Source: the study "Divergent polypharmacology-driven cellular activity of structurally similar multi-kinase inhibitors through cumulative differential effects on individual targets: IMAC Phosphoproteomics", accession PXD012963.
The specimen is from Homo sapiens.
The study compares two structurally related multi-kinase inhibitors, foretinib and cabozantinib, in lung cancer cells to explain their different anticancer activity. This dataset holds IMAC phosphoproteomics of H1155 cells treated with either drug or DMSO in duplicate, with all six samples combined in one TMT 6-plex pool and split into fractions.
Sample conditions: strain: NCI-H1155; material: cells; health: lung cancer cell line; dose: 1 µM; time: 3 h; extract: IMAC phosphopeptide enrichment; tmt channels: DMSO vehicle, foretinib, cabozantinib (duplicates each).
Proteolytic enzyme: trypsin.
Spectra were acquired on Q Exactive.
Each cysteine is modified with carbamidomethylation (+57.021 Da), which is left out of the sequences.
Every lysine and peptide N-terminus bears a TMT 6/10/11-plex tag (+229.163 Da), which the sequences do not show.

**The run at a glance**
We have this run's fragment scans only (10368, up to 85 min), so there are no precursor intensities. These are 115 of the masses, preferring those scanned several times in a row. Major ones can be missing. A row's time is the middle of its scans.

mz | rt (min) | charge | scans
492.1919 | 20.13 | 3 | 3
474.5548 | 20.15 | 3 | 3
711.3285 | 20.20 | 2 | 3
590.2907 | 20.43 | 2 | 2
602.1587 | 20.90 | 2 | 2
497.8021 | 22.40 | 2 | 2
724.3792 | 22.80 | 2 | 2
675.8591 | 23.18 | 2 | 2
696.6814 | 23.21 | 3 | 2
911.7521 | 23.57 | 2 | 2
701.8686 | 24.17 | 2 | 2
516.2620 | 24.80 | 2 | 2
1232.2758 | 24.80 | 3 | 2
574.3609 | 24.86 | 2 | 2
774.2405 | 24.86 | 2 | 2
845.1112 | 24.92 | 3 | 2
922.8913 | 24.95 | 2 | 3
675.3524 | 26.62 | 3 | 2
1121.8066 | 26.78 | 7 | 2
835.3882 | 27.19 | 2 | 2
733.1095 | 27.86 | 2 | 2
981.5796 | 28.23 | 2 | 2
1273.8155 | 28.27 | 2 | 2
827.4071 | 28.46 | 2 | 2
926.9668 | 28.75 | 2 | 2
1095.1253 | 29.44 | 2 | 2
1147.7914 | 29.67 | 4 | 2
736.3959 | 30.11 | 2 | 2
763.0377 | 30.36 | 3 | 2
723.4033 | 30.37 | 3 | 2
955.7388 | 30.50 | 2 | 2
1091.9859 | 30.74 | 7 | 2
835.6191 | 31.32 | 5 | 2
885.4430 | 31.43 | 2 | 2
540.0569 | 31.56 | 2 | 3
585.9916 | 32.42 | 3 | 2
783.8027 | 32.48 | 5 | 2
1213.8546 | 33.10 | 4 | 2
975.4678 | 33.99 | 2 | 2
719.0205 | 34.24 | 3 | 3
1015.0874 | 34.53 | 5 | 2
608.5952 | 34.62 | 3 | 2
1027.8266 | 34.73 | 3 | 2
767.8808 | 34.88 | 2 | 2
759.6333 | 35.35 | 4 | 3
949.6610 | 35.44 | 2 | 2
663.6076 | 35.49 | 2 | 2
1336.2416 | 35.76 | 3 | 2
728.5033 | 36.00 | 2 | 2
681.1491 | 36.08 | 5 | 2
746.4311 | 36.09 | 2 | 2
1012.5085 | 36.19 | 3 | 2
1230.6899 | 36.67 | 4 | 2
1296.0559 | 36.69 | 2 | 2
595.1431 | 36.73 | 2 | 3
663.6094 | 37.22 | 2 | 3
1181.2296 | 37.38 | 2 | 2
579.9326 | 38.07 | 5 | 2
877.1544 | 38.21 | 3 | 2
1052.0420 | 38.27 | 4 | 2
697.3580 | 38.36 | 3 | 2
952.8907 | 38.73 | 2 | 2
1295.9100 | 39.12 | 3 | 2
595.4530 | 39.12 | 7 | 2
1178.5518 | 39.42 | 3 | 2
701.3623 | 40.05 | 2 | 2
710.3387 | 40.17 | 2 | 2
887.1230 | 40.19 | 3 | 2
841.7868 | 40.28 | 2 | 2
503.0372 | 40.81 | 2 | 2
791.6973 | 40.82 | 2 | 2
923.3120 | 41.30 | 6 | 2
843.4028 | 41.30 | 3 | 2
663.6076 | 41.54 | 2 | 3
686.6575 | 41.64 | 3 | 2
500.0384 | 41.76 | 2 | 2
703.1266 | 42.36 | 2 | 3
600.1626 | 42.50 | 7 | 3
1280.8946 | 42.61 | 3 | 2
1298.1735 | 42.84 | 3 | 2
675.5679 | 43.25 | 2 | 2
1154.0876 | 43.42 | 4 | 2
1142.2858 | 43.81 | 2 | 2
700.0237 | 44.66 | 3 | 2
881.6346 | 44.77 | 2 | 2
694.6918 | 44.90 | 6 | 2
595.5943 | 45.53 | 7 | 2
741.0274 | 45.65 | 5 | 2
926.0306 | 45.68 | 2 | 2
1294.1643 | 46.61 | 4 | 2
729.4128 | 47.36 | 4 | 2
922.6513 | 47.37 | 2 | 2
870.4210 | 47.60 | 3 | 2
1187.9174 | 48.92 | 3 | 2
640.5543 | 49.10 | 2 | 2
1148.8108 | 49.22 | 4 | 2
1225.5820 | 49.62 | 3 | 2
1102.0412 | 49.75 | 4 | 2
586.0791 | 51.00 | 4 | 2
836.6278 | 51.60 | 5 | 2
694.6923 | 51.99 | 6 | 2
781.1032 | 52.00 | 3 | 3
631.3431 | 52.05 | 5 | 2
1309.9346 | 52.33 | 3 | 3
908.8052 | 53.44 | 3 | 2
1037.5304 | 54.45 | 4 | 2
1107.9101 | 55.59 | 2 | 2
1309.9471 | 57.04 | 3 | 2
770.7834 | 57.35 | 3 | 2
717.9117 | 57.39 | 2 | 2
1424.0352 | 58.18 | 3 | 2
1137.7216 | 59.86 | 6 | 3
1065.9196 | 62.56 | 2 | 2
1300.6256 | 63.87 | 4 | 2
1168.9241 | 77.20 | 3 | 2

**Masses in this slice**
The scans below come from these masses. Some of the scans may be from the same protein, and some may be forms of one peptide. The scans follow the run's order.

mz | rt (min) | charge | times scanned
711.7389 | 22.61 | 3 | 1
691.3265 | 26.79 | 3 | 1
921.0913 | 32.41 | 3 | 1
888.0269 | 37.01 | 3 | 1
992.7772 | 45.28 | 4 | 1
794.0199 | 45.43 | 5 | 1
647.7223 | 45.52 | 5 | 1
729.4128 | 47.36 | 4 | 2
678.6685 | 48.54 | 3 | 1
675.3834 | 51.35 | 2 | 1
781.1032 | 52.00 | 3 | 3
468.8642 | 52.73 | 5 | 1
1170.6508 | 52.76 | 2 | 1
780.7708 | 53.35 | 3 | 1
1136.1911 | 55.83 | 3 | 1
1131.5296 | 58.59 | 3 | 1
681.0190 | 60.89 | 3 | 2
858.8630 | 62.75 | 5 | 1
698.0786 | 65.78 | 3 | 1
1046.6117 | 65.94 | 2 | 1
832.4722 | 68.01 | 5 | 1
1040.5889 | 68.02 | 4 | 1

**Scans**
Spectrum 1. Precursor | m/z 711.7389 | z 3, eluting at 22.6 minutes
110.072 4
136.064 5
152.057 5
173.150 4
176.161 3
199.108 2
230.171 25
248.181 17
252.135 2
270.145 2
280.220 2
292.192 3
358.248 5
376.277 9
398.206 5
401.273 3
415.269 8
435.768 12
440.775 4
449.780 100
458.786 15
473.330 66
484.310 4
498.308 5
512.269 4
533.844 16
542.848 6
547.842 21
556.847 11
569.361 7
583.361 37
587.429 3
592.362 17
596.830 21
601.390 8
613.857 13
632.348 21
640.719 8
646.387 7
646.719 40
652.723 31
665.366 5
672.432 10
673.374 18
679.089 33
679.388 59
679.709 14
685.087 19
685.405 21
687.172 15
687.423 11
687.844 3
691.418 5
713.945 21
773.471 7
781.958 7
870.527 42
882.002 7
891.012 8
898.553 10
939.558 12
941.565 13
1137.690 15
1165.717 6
Marked peaks: 449.780 b4-H3PO4²⁺ | 473.330 y2 | 870.527 y6 | 583.361 b7-H3PO4²⁺ | 679.089 precursor-H3PO4³⁺ | 230.171 cleaved tag | 632.348 b7²⁺ | 596.830 b6²⁺ | 547.842 b6-H3PO4²⁺ | 1137.690 y9 | 941.565 y7 | 435.768 y6²⁺ | 898.553 b4-H3PO4 | 672.432 y4 | 376.277 y1 | 415.269 b3²⁺ | 601.390 y3 | 781.958 b11-H3PO4²⁺ | 773.471 y5 | 1165.717 b7-H3PO4 | 498.308 b5-H3PO4²⁺ | 358.248 b2²⁺ | 398.206 int(PTAQ) | 587.429 b1 | 252.135 int(APT-H2O) | 199.108 int(PT) | 270.145 int(APT)
Interpretation: KQNS(ph)PVAPTAQPK - firm, 99%

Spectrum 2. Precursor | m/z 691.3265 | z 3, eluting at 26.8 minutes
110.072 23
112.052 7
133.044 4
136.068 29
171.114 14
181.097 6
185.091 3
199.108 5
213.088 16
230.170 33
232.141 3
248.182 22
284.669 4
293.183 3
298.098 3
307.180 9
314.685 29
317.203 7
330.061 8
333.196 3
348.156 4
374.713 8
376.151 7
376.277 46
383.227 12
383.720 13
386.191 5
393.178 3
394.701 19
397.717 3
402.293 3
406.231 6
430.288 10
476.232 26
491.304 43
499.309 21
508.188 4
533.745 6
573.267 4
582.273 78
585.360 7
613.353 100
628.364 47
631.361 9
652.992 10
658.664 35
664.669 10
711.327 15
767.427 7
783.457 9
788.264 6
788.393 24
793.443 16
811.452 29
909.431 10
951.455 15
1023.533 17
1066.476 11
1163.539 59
Marked peaks: 613.353 b4-H3PO4 | 582.273 y7²⁺ | 1163.539 y7 | 628.364 y3 | 376.277 y1 | 491.304 y2 | 658.664 precursor-H3PO4³⁺ | 230.170 cleaved tag | 811.452 b6-H3PO4 | 314.685 y3²⁺ | 476.232 y5²⁺ | 788.393 y4 | 110.072 immonium H | 499.309 b3-H3PO4 | 394.701 y4²⁺ | 1023.533 b8-H3PO4 | 213.088 int(PD) | 951.455 y5 | 711.327 b4 | 171.114 int(PT-CO) | 1066.476 y6 | 430.288 b2 | 909.431 b6 | 376.151 int(PDY) | 317.203 b1 | 533.745 y6²⁺ | 181.097 int(PT-H2O) | 788.264 int(PDYCHD) | 199.108 int(PT) | 386.191 y4-NH3²⁺ | 133.044 immonium C(cam) | 573.267 y7-H2O²⁺ | 185.091 int(PD-CO) | 298.098 int(CH) | 402.293 a2
Interpretation: SLS(ph)NPTPDYCHDK - firm, 98%

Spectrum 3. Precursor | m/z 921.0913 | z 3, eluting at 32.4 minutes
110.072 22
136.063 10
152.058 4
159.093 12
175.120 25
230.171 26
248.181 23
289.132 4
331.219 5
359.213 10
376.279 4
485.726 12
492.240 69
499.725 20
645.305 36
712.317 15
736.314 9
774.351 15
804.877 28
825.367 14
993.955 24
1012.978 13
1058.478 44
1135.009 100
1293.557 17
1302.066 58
Marked peaks: 1135.009 b18²⁺ | 492.240 y3 | 1058.478 y17²⁺ | 645.305 b4 | 804.877 b12²⁺ | 230.171 cleaved tag | 175.120 y1 | 993.955 y16²⁺ | 110.072 immonium H | 499.725 b7²⁺ | 1293.557 b20²⁺ | 712.317 y11²⁺ | 774.351 b5 | 825.367 y13²⁺ | 1012.978 b16²⁺ | 159.093 immonium W | 359.213 b1 | 736.314 y5 | 331.219 a1 | 289.132 y2-NH3
Interpretation: ENGDESHLPERDSLSEEDWMR isolated at M+1 - firm, 99%

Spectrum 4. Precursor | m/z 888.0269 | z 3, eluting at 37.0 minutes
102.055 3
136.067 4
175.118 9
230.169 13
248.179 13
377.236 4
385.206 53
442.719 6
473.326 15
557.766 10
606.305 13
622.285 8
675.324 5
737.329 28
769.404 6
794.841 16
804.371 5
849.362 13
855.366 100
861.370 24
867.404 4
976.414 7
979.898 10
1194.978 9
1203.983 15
Marked peaks: 855.366 precursor-H3PO4³⁺ | 385.206 y5²⁺ | 737.329 y11²⁺ | 794.841 y12²⁺ | 230.169 cleaved tag | 606.305 b3 | 557.766 y8²⁺ | 979.898 y16-H3PO4²⁺ | 175.118 y1 | 622.285 y9²⁺ | 976.414 b7-H3PO4 | 769.404 y5 | 442.719 y6²⁺ | 804.371 b5-H3PO4 | 675.324 b4-H3PO4 | 867.404 y6-NH3 | 377.236 b1 | 102.055 immonium E
Interpretation: FNDS(ph)EGDDTEETEDYRQFR - firm, 99%

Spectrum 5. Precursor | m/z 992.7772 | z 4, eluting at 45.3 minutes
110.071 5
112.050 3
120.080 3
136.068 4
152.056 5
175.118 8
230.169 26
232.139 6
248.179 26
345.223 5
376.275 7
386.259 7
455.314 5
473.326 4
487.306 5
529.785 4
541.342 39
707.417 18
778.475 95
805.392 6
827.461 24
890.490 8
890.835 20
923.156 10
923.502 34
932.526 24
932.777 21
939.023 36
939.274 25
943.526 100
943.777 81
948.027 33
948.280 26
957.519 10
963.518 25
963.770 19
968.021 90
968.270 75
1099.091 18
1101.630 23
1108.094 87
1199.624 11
Marked peaks: 778.475 y13-H3PO4²⁺ | 1108.094 b18-H3PO4²⁺ | 541.342 y5 | 230.169 cleaved tag | 827.461 y13²⁺ | 1101.630 y11-H3PO4 | 707.417 y7-H3PO4 | 1199.624 y11 | 957.519 b7 | 923.156 b20³⁺ | 175.118 y1 | 805.392 y7 | 232.139 y2 | 345.223 y3 | 487.306 b3
Interpretation: TGVLNENTVSAGKDLSTS(ph)PKPSPIPS(ph)PVLGR isolated at M+2 - fair, 65%; or TGVLNENTVSAGKDLS(ph)TSPKPSPIPS(ph)PVLGR isolated at M+2 - speculative, 10%; or TGVLNENTVS(ph)AGKDLSTSPKPSPIPS(ph)PVLGR isolated at M+2 - speculative, 10%; or TGVLNENT(ph)VSAGKDLSTSPKPSPIPS(ph)PVLGR isolated at M+2 - speculative, 5%
The site of the modification is ambiguous.

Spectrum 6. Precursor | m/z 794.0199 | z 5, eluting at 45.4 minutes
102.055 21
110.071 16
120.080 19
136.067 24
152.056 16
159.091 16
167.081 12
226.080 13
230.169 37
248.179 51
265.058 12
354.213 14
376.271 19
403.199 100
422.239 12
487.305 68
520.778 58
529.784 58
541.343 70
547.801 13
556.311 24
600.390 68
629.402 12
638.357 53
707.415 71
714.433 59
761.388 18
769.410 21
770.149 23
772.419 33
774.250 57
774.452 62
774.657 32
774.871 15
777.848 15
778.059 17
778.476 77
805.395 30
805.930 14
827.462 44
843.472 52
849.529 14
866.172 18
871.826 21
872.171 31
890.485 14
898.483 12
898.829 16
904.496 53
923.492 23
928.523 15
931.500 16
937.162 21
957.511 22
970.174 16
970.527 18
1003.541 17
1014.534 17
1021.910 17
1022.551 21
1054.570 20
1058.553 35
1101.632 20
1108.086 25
Marked peaks: 403.199 y7²⁺ | 778.476 y13-H3PO4²⁺ | 707.415 y7-H3PO4 | 541.343 y5 | 487.305 b3 | 600.390 b4 | 714.433 b5 | 843.472 b6 | 827.462 y13²⁺ | 230.169 cleaved tag | 1058.553 b8 | 805.395 y7 | 1108.086 b18-H3PO4²⁺ | 957.511 b7 | 937.162 y22³⁺ | 102.055 immonium E | 1054.570 b24³⁺ | 1101.632 y11-H3PO4 | 970.527 b15-H2O²⁺ | 1014.534 b16-NH3²⁺ | 970.174 y23³⁺ | 354.213 y7-H3PO4²⁺ | 849.529 int(PKPSPI) | 265.058 int(S(ph)P)
Interpretation: TGVLNENTVSAGKDLSTS(ph)PKPSPIPS(ph)PVLGR - tentative, 55%; or TGVLNENTVSAGKDLS(ph)TSPKPSPIPS(ph)PVLGR - speculative, 15%; or TGVLNENTVS(ph)AGKDLSTSPKPSPIPS(ph)PVLGR - speculative, 15%
The site of the modification is ambiguous.

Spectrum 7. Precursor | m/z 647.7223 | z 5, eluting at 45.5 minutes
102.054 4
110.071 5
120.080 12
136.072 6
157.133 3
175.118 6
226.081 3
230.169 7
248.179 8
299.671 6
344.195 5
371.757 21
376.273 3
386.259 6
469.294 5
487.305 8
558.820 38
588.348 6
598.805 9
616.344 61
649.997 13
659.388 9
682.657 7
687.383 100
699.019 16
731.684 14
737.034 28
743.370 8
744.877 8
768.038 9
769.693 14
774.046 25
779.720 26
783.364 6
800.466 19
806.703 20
Marked peaks: 687.383 b5 | 616.344 b4 | 558.820 y7²⁺ | 371.757 y4²⁺ | 800.466 b6 | 769.693 y16³⁺ | 731.684 y15³⁺ | 120.080 immonium F | 659.388 a5 | 744.877 y10²⁺ | 487.305 b3 | 682.657 y14³⁺ | 230.169 cleaved tag | 588.348 a4 | 386.259 b2 | 175.118 y1 | 469.294 b3-H2O | 102.054 immonium E
Interpretation: GVTEAIQNFSFRS(ph)QEDMNEPLKR - tentative, 50%; or GVTEAIQNFS(ph)FRSQEDMNEPLKR - tentative, 45%
The site of the modification is ambiguous.

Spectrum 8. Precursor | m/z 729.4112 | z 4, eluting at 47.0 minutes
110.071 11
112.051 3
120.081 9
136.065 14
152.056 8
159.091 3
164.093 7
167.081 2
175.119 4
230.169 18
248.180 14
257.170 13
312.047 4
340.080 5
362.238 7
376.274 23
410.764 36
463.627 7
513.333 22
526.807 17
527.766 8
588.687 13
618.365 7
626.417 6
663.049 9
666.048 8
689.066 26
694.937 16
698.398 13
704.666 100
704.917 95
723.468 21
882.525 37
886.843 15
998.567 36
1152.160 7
Marked peaks: 704.666 precursor-H3PO4⁴⁺ | 704.917 precursor-H3PO4⁴⁺ 13C | 882.525 b9²⁺ | 410.764 y5²⁺ | 998.567 b11-H3PO4²⁺ | 376.274 y1 | 513.333 y2 | 723.468 y4 | 230.169 cleaved tag | 526.807 y7-H3PO4²⁺ | 694.937 b6²⁺ | 257.170 y2²⁺ | 588.687 b9³⁺ | 110.071 immonium H | 120.081 immonium F | 362.238 y4²⁺ | 1152.160 b14-H3PO4²⁺ | 463.627 b6³⁺ | 626.417 y3
Interpretation: SEKLKDLFDYS(ph)PPLHK isolated at M+1 - good, 90%

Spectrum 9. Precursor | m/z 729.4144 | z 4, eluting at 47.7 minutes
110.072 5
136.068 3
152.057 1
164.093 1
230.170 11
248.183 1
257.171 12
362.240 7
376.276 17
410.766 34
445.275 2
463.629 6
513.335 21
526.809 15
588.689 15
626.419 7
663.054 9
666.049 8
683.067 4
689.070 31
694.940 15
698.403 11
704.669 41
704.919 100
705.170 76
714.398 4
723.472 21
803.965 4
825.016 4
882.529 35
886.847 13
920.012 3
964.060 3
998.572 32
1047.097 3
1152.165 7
Marked peaks: 704.919 precursor-H3PO4⁴⁺ 13C | 705.170 precursor-H3PO4⁴⁺ 13C2 | 704.669 precursor-H3PO4⁴⁺ | 882.529 b9²⁺ | 410.766 y5²⁺ | 998.572 b11-H3PO4²⁺ | 723.472 y4 | 513.335 y2 | 376.276 y1 | 694.940 b6²⁺ | 588.689 b9³⁺ | 526.809 y7-H3PO4²⁺ | 257.171 y2²⁺ | 230.170 cleaved tag | 626.419 y3 | 1152.165 b14-H3PO4²⁺ | 362.240 y4²⁺ | 463.629 b6³⁺ | 110.072 immonium H | 825.016 b8²⁺ | 714.398 y10-H3PO4²⁺ | 964.060 b10²⁺ | 1047.097 b12-H3PO4²⁺ | 445.275 y6-H3PO4²⁺
Interpretation: SEKLKDLFDYS(ph)PPLHK isolated at M+1 - firm, 99%

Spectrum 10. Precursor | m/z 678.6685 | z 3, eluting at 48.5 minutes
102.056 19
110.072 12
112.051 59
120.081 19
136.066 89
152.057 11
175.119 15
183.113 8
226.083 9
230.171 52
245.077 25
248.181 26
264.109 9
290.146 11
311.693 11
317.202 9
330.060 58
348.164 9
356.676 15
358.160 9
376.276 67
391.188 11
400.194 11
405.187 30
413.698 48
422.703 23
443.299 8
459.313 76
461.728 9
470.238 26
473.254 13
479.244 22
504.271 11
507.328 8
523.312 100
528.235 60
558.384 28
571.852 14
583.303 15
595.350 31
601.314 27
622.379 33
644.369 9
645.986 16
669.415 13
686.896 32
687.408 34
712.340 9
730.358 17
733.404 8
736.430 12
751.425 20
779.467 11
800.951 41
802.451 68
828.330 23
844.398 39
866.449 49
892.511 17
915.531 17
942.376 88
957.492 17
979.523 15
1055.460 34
Marked peaks: 523.312 y2 | 942.376 b6 | 459.313 y2-CH4SO | 802.451 y5-CH4SO | 376.276 y1 | 230.171 cleaved tag | 866.449 y5 | 844.398 b6-H3PO4 | 1055.460 b7 | 622.379 y3 | 558.384 y3-CH4SO | 601.314 b4-H3PO4 | 828.330 b5 | 751.425 y4 | 102.056 immonium E | 915.531 y6-CH4SO | 957.492 b7-H3PO4 | 730.358 b5-H3PO4 | 979.523 y6 | 473.254 b3-H3PO4 | 311.693 y3²⁺ | 358.160 int(LDE) | 317.202 b1 | 733.404 y4-H2O
Interpretation: SSS(ph)QENLLDEVM(ox)K - tentative, 55%; or SS(ph)SQENLLDEVM(ox)K - tentative, 40%
The site of the modification is ambiguous.

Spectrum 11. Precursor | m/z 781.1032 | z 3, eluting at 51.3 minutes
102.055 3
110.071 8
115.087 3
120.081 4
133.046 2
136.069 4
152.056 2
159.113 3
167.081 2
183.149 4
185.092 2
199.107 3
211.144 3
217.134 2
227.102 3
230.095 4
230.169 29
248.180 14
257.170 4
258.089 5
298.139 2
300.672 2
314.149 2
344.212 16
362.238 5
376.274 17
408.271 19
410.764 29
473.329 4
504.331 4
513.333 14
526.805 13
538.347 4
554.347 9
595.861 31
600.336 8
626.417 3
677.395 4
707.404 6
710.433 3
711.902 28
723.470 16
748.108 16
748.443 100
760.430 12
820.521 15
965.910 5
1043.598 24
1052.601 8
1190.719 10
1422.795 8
Marked peaks: 748.443 precursor-H3PO4³⁺ 13C | 595.861 b6²⁺ | 410.764 y5²⁺ | 230.169 cleaved tag | 711.902 b8-H3PO4²⁺ | 408.271 b3²⁺ | 376.274 y1 | 748.108 precursor-H3PO4³⁺ | 723.470 y4 | 820.521 y5 | 513.333 y2 | 526.805 y7-H3PO4²⁺ | 760.430 b9-H3PO4²⁺ | 1190.719 b6 | 1052.601 y7-H3PO4 | 110.071 immonium H | 1422.795 b8-H3PO4 | 362.238 y4²⁺ | 538.347 b5²⁺ | 677.395 b7²⁺ | 257.170 y2²⁺ | 183.149 int(PL-CO) | 120.081 immonium F | 626.417 y3 | 211.144 int(PL)
Interpretation: LKDLFDYS(ph)PPLHK isolated at M+1 - firm, 99%

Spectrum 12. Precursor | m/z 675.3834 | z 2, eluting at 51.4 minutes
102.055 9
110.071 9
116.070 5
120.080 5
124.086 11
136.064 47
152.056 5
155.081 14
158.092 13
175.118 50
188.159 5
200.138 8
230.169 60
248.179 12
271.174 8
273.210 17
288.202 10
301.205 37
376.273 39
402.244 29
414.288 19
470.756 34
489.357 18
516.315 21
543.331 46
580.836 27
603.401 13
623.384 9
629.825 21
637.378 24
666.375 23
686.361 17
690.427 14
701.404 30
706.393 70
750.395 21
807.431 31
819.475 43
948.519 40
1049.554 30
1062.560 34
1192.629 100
Marked peaks: 706.393 b4 | 230.169 cleaved tag | 175.118 y1 | 543.331 b3 | 819.475 b5 | 948.519 b6 | 301.205 b1 | 1062.560 b7 | 807.431 y6 | 1049.554 y8 | 402.244 y3 | 666.375 precursor-H2O²⁺ | 414.288 b2 | 273.210 a1 | 158.092 y1-NH3 | 288.202 y2 | 102.055 immonium E | 271.174 y2-NH3
Interpretation: ALEYIENLR - firm, 99%

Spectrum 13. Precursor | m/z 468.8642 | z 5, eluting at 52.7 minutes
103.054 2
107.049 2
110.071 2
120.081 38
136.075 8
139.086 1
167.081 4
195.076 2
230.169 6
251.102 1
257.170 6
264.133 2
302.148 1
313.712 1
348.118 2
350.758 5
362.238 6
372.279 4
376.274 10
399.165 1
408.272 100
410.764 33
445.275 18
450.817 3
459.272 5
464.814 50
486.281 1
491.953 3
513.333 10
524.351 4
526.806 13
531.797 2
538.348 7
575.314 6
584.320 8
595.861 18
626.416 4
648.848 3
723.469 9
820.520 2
Marked peaks: 408.272 b3²⁺ | 464.814 b4²⁺ | 120.081 immonium F | 410.764 y5²⁺ | 445.275 y6-H3PO4²⁺ | 595.861 b6²⁺ | 526.806 y7-H3PO4²⁺ | 376.274 y1 | 513.333 y2 | 723.469 y4 | 136.075 immonium Y | 584.320 y8-H3PO4²⁺ | 538.348 b5²⁺ | 362.238 y4²⁺ | 257.170 y2²⁺ | 230.169 cleaved tag | 350.758 b2²⁺ | 626.416 y3 | 110.071 immonium H | 820.520 y5 | 313.712 y3²⁺
Interpretation: LKDLFDYS(ph)PPLHK - firm, 99%

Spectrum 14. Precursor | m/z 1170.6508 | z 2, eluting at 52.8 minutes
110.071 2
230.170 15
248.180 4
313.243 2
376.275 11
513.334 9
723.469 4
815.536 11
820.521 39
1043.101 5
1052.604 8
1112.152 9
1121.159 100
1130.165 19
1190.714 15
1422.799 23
Same neutral mass as scan 13, in a different charge state and at about the same time. Shared peaks include scan 13's y1, y2, y4 and y5.
Marked peaks: 820.521 y5 | 1422.799 b8-H3PO4 | 1190.714 b6 | 230.170 cleaved tag | 815.536 b3 | 376.275 y1 | 513.334 y2 | 1052.604 y7-H3PO4 | 723.469 y4 | 110.071 immonium H
Interpretation: LKDLFDYS(ph)PPLHK - firm, 99%

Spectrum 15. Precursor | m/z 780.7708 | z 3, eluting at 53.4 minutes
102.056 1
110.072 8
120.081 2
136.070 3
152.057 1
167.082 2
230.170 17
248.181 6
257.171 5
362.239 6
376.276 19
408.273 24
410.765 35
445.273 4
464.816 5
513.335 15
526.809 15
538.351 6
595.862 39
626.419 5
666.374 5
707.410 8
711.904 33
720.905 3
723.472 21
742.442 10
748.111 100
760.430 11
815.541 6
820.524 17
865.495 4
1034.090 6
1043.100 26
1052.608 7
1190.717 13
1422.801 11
The same neutral mass as scan 14, in a different charge state. Shared peaks include scan 14's b3, b6, y1, y2, y4 and y5.
Marked peaks: 748.111 precursor-H3PO4³⁺ | 595.862 b6²⁺ | 410.765 y5²⁺ | 711.904 b8-H3PO4²⁺ | 408.273 b3²⁺ | 723.472 y4 | 376.276 y1 | 230.170 cleaved tag | 820.524 y5 | 526.809 y7-H3PO4²⁺ | 513.335 y2 | 1190.717 b6 | 760.430 b9-H3PO4²⁺ | 1422.801 b8-H3PO4 | 110.072 immonium H | 1052.608 y7-H3PO4 | 362.239 y4²⁺ | 815.541 b3 | 538.351 b5²⁺ | 257.171 y2²⁺ | 464.816 b4²⁺ | 626.419 y3 | 865.495 b11-H3PO4²⁺ | 445.273 y6-H3PO4²⁺ | 120.081 immonium F
Interpretation: LKDLFDYS(ph)PPLHK - firm, 99%

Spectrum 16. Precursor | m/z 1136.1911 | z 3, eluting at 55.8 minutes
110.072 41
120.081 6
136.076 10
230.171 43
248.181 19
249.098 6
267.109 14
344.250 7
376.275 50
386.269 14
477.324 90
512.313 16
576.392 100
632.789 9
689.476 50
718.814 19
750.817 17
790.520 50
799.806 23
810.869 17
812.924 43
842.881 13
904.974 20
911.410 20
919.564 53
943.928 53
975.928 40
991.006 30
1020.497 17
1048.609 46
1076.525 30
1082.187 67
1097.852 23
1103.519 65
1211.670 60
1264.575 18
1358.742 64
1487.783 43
Marked peaks: 576.392 y3 | 477.324 y2 | 1358.742 y9 | 1211.670 y8 | 919.564 y6 | 790.520 y5 | 376.275 y1 | 689.476 y4 | 1048.609 y7 | 230.171 cleaved tag | 1487.783 y10 | 812.924 y11²⁺ | 110.072 immonium H | 975.928 b15-H3PO4²⁺ | 991.006 y15²⁺ | 799.806 b11²⁺ | 911.410 b14-H3PO4²⁺ | 750.817 b11-H3PO4²⁺ | 512.313 b3-H3PO4 | 267.109 int(HE) | 386.269 b1 | 842.881 b13-H3PO4²⁺ | 136.076 immonium Y | 249.098 int(HE-H2O) | 120.081 immonium F
Interpretation: RGS(ph)M(ox)FYDEDGDLAHEFYEETIVTK - firm, 99%

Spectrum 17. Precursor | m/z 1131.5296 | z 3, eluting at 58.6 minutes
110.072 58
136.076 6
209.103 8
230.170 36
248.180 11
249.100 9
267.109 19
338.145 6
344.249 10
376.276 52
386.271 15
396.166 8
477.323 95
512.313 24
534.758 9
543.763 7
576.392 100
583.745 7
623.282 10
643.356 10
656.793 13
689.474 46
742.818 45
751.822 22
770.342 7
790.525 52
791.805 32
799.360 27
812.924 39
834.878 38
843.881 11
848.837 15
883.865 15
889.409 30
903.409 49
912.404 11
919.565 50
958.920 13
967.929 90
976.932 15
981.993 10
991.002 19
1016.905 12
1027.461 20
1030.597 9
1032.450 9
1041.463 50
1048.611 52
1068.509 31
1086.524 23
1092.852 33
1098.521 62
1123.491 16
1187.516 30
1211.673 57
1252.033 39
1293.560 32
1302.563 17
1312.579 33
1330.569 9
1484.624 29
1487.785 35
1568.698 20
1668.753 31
Marked peaks: 576.392 y3 | 477.323 y2 | 967.929 b15-H3PO4²⁺ | 110.072 immonium H | 1211.673 y8 | 790.525 y5 | 376.276 y1 | 1048.611 y7 | 1041.463 b16-H3PO4²⁺ | 919.565 y6 | 903.409 b14-H3PO4²⁺ | 689.474 y4 | 742.818 b11-H3PO4²⁺ | 812.924 y11²⁺ | 1252.033 b19-H3PO4²⁺ | 834.878 b13-H3PO4²⁺ | 230.170 cleaved tag | 1487.785 y10 | 1312.579 b9-H3PO4 | 791.805 b11²⁺ | 1668.753 b13-H3PO4 | 1068.509 b7-H3PO4 | 1187.516 b18-H3PO4²⁺ | 1484.624 b11-H3PO4 | 799.360 b12-H3PO4²⁺ | 512.313 b3-H3PO4 | 267.109 int(HE) | 991.002 y15²⁺ | 1302.563 b20-H3PO4²⁺ | 386.271 b1 | 883.865 b13²⁺ | 656.793 b9-H3PO4²⁺ | 1016.905 b15²⁺ | 643.356 b4-H3PO4 | 981.993 y15-H2O²⁺ | 1030.597 y7-H2O | 534.758 b7-H3PO4²⁺ | 249.100 int(HE-H2O) | 209.103 int(AH) | 583.745 b7²⁺ | 136.076 immonium Y | 338.145 int(AHE)
Interpretation: RGS(ph)MFYDEDGDLAHEFYEETIVTK isolated at M+2 - firm, 99%

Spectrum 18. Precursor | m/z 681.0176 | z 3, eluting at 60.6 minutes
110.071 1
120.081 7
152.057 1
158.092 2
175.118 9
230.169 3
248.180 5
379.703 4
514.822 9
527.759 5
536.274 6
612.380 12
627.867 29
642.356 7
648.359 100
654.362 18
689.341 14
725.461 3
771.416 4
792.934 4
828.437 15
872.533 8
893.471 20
Marked peaks: 648.359 precursor-H3PO4³⁺ | 627.867 y10²⁺ | 828.437 b12-H3PO4²⁺ | 689.341 b4-H3PO4 | 612.380 y5 | 514.822 y8²⁺ | 175.118 y1 | 872.533 y7 | 120.081 immonium F | 536.274 b7-H3PO4²⁺ | 792.934 y13-H3PO4²⁺ | 771.416 b11-H3PO4²⁺ | 230.169 cleaved tag | 725.461 y6 | 158.092 y1-NH3
Interpretation: ENFS(ph)PERFLPLNIR - firm, 99%

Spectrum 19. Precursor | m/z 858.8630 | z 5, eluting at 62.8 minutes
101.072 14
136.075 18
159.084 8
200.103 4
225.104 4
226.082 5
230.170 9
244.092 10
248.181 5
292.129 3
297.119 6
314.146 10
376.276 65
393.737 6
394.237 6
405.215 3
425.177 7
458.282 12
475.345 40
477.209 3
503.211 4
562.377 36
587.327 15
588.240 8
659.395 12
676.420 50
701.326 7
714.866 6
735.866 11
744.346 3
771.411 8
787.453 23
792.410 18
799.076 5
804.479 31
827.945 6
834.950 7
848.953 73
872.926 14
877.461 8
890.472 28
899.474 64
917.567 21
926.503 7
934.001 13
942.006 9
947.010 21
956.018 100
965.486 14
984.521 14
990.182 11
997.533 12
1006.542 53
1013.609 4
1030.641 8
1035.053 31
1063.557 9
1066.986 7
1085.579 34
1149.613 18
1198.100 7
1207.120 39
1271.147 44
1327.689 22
Marked peaks: 956.018 b15²⁺ | 848.953 b13²⁺ | 376.276 y1 | 899.474 b14²⁺ | 1006.542 b16²⁺ | 676.420 y4 | 1271.147 b21²⁺ | 475.345 y2 | 1207.120 b20²⁺ | 562.377 y3 | 1085.579 b18²⁺ | 1035.053 b17²⁺ | 804.479 y5 | 890.472 b14-H2O²⁺ | 787.453 y5-NH3 | 1327.689 b22²⁺ | 917.567 y6 | 947.010 b15-H2O²⁺ | 792.410 b12²⁺ | 136.075 immonium Y | 1149.613 b19²⁺ | 587.327 b3 | 101.072 immonium Q | 659.395 y4-NH3 | 997.533 b16-H2O²⁺ | 458.282 b2 | 735.866 b11²⁺ | 314.146 int(QNA) | 244.092 int(QD) | 230.170 cleaved tag | 1030.641 y7 | 926.503 b6 | 394.237 y5-H2O²⁺ 13C | 393.737 y5-H2O²⁺ | 200.103 int(AQ) | 405.215 int(QYL) | 477.209 int(NAQY) | 292.129 int(QY)
Interpretation: IDEPLEGSEDRIITITGTQDQIQNAQYLLQNSVK isolated at M+2 - good, 85%; or IDEPLEGSEDRIITITGTQDQIQN(deam)AQYLLQNSVK isolated at M+1 - speculative, 10%
The extra dalton could be deamidation or an isotope peak.

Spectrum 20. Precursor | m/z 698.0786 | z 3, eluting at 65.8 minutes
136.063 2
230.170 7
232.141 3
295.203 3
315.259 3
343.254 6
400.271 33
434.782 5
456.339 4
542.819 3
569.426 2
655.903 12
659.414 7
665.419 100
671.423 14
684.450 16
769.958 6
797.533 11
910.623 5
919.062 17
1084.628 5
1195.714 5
Marked peaks: 665.419 precursor-H3PO4³⁺ | 400.271 y5²⁺ | 684.450 b4 | 655.903 y10-H3PO4²⁺ | 797.533 b5 | 230.170 cleaved tag | 343.254 b1 | 769.958 y12-H3PO4²⁺ | 1195.714 b9-H3PO4 | 910.623 b6 | 1084.628 y8-H3PO4 | 434.782 y6-H3PO4²⁺ | 456.339 b2 | 542.819 y8-H3PO4²⁺ | 295.203 y3²⁺ | 232.141 y2 | 315.259 a1 | 569.426 b3
Interpretation: IILDLISES(ph)PIKGR - firm, 98%

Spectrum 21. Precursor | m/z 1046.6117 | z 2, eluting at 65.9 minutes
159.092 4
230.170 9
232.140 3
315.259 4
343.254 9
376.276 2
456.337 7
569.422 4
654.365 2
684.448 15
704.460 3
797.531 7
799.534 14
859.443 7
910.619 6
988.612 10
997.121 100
Same neutral mass as scan 20, at another charge and at about the same time. Recurring here: that scan's b1, b2, b3, b4, b5, b6 and y2.
Marked peaks: 684.448 b4 | 799.534 y5 | 230.170 cleaved tag | 343.254 b1 | 456.337 b2 | 797.531 b5 | 910.619 b6 | 315.259 a1 | 569.422 b3 | 232.140 y2
Interpretation: IILDLISES(ph)PIKGR - good, 85%; or IILDLIS(ph)ESPIKGR - speculative, 15%
The site of the modification is ambiguous.

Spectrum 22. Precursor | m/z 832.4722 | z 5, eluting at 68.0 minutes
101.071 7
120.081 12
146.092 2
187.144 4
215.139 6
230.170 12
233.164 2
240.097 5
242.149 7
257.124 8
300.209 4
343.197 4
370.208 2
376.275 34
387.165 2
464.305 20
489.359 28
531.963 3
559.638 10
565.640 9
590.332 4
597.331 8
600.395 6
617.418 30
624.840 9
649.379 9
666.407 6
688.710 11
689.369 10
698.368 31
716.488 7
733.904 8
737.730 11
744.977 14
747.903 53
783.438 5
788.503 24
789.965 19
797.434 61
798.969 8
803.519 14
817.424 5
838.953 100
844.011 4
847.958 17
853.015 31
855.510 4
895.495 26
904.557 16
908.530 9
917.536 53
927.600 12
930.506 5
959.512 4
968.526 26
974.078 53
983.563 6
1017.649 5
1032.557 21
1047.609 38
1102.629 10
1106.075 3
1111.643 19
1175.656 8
Marked peaks: 838.953 b12-H2O²⁺ | 797.434 b11²⁺ | 747.903 b10²⁺ | 917.536 y12²⁺ | 974.078 y13²⁺ | 1047.609 y14²⁺ | 376.275 y1 | 853.015 y11²⁺ | 698.368 b9²⁺ | 617.418 y3 | 489.359 y2 | 895.495 b13-H2O²⁺ | 968.526 b14²⁺ | 788.503 y10²⁺ | 1032.557 b15²⁺ | 464.305 b5-H3PO4²⁺ | 1111.643 y15²⁺ | 847.958 b12²⁺ | 904.557 y6 | 744.977 y9²⁺ | 803.519 y5 | 230.170 cleaved tag | 927.600 b5-H3PO4 | 120.081 immonium F | 1102.629 y15-H2O²⁺ | 689.369 b9-H2O²⁺ | 624.840 b8-H2O²⁺ | 908.530 y12-H2O²⁺ | 649.379 b9-H3PO4²⁺ | 257.124 int(QQ) | 798.969 b12-H3PO4²⁺ | 101.071 immonium Q | 716.488 y4 | 242.149 int(LQ) | 215.139 int(TL) | 600.395 y3-NH3 | 983.563 b15-H3PO4²⁺ | 1017.649 y7 | 343.197 int(TLQ) | 187.144 int(TL-CO) | 844.011 y11-H2O²⁺ | 590.332 b7²⁺ | 370.208 int(LQQ)
Interpretation: IKTGS(ph)PGSEVVTLQQFLEESNKLTSVQIK isolated at M+1 - good, 90%; or IKT(ph)GSPGSEVVTLQQFLEESNKLTSVQIK isolated at M+1 - speculative, 5%
The site of the modification is ambiguous.

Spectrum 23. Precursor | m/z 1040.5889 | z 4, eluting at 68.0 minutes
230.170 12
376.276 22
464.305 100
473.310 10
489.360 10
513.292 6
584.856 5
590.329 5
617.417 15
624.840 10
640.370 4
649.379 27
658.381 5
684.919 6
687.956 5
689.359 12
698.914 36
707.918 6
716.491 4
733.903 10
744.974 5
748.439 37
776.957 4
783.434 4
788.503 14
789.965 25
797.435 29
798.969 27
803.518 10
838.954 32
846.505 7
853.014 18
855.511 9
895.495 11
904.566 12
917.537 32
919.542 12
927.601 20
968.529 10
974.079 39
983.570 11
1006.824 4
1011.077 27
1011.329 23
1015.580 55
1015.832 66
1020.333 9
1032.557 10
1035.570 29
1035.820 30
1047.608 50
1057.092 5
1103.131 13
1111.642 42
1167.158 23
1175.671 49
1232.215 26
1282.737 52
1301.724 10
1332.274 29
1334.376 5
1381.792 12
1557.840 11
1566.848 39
Marked peaks: 464.305 b5-H3PO4²⁺ | 1282.737 y18²⁺ | 1047.608 y14²⁺ | 1175.671 y16²⁺ | 1111.642 y15²⁺ | 974.079 y13²⁺ | 698.914 b10-H3PO4²⁺ | 838.954 b12-H2O²⁺ | 917.537 y12²⁺ | 1035.820 precursor-NH3⁴⁺ | 1332.274 y19²⁺ | 797.435 b11²⁺ | 649.379 b9-H3PO4²⁺ | 798.969 b12-H3PO4²⁺ | 1232.215 y17²⁺ | 1167.158 y16-NH3²⁺ | 376.276 y1 | 927.601 b5-H3PO4 | 853.014 y11²⁺ | 617.417 y3 | 1103.131 y15-NH3²⁺ | 230.170 cleaved tag | 904.566 y6 | 919.542 b14-H3PO4²⁺ | 689.359 b9-H2O²⁺ | 983.570 b15-H3PO4²⁺ | 895.495 b13-H2O²⁺ | 803.518 y5 | 489.360 y2 | 1032.557 b15²⁺ | 624.840 b8-H2O²⁺ | 968.529 b14²⁺ | 513.292 b5²⁺ | 687.956 y8²⁺ | 744.974 y9²⁺ | 590.329 b7²⁺ | 584.856 b8-H3PO4²⁺ | 716.491 y4
Interpretation: IKTGS(ph)PGSEVVTLQQFLEESNKLTSVQIK isolated at M+2 - good, 85%; or IKT(ph)GSPGSEVVTLQQFLEESNKLTSVQIK isolated at M+2 - speculative, 10%
The site of the modification is ambiguous.

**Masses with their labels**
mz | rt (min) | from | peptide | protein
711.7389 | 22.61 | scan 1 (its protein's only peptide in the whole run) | KQNS(ph)PVAPTAQPK | CC2D1A (rests on one peptide)
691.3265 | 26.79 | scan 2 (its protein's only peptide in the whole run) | SLS(ph)NPTPDYCHDK | KNL1 (rests on one peptide)
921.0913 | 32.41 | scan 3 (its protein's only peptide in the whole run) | ENGDESHLPERDSLSEEDWMR isolated at M+1 | SCG2 (rests on one peptide)
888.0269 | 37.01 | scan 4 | FNDS(ph)EGDDTEETEDYRQFR | BCLAF1
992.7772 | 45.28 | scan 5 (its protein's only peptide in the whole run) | TGVLNENTVSAGKDLSTS(ph)PKPSPIPS(ph)PVLGR isolated at M+2 (site uncertain) | EHBP1 (rests on one peptide)
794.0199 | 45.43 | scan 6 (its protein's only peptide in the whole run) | TGVLNENTVSAGKDLSTS(ph)PKPSPIPS(ph)PVLGR (site uncertain) | EHBP1 (rests on one peptide)
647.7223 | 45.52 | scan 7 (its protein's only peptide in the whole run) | GVTEAIQNFSFRS(ph)QEDMNEPLKR (site uncertain) | CLASP2 (rests on one peptide)
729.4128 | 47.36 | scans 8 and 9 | SEKLKDLFDYS(ph)PPLHK isolated at M+1 | BCLAF1
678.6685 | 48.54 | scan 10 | SSS(ph)QENLLDEVM(ox)K (site uncertain) | CCDC88A
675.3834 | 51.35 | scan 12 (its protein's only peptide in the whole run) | ALEYIENLR | SCG2 (rests on one peptide)
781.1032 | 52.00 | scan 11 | LKDLFDYS(ph)PPLHK isolated at M+1 | BCLAF1
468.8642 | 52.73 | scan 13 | LKDLFDYS(ph)PPLHK | BCLAF1
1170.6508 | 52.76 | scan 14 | LKDLFDYS(ph)PPLHK | BCLAF1
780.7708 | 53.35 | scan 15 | LKDLFDYS(ph)PPLHK | BCLAF1
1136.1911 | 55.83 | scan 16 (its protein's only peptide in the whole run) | RGS(ph)M(ox)FYDEDGDLAHEFYEETIVTK | TUSC2 (rests on one peptide)
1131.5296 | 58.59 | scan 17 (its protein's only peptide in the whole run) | RGS(ph)MFYDEDGDLAHEFYEETIVTK isolated at M+2 | TUSC2 (rests on one peptide)
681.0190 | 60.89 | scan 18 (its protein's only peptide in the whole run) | ENFS(ph)PERFLPLNIR | RBBP6 (rests on one peptide)
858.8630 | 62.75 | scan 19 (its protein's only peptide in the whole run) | IDEPLEGSEDRIITITGTQDQIQNAQYLLQNSVK isolated at M+2 | HNRNPK (rests on one peptide)
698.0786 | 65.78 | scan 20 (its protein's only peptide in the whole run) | IILDLISES(ph)PIKGR | HNRNPK (rests on one peptide)
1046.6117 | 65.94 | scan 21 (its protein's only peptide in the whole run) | IILDLISES(ph)PIKGR (site uncertain) | HNRNPK (rests on one peptide)
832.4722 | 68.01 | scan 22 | IKTGS(ph)PGSEVVTLQQFLEESNKLTSVQIK isolated at M+1 (site uncertain) | CCDC88A
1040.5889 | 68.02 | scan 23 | IKTGS(ph)PGSEVVTLQQFLEESNKLTSVQIK isolated at M+2 (site uncertain) | CCDC88A

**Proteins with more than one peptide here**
- Scans 3 and 12: 2 peptides of Secretogranin-2 (SCG2, P13521). These scans cover residues 58-66 and 92-112 of its 617 residues.
- Scans 4, 8, 9, 11, 13, 14 and 15: 3 peptides of Bcl-2-associated transcription factor 1 (BCLAF1, Q9NYF8). These scans cover residues 394-412 and 502-517 of its 920 residues.
- Scans 10, 22 and 23: 2 peptides of Girdin (CCDC88A, Q3V6T2). These scans cover residues 1671-1712 of its 1871 residues.
- Scans 19, 20 and 21: 2 peptides of Heterogeneous nuclear ribonucleoprotein K (HNRNPK, P61978). These scans cover residues 208-221 and 423-456 of its 463 residues.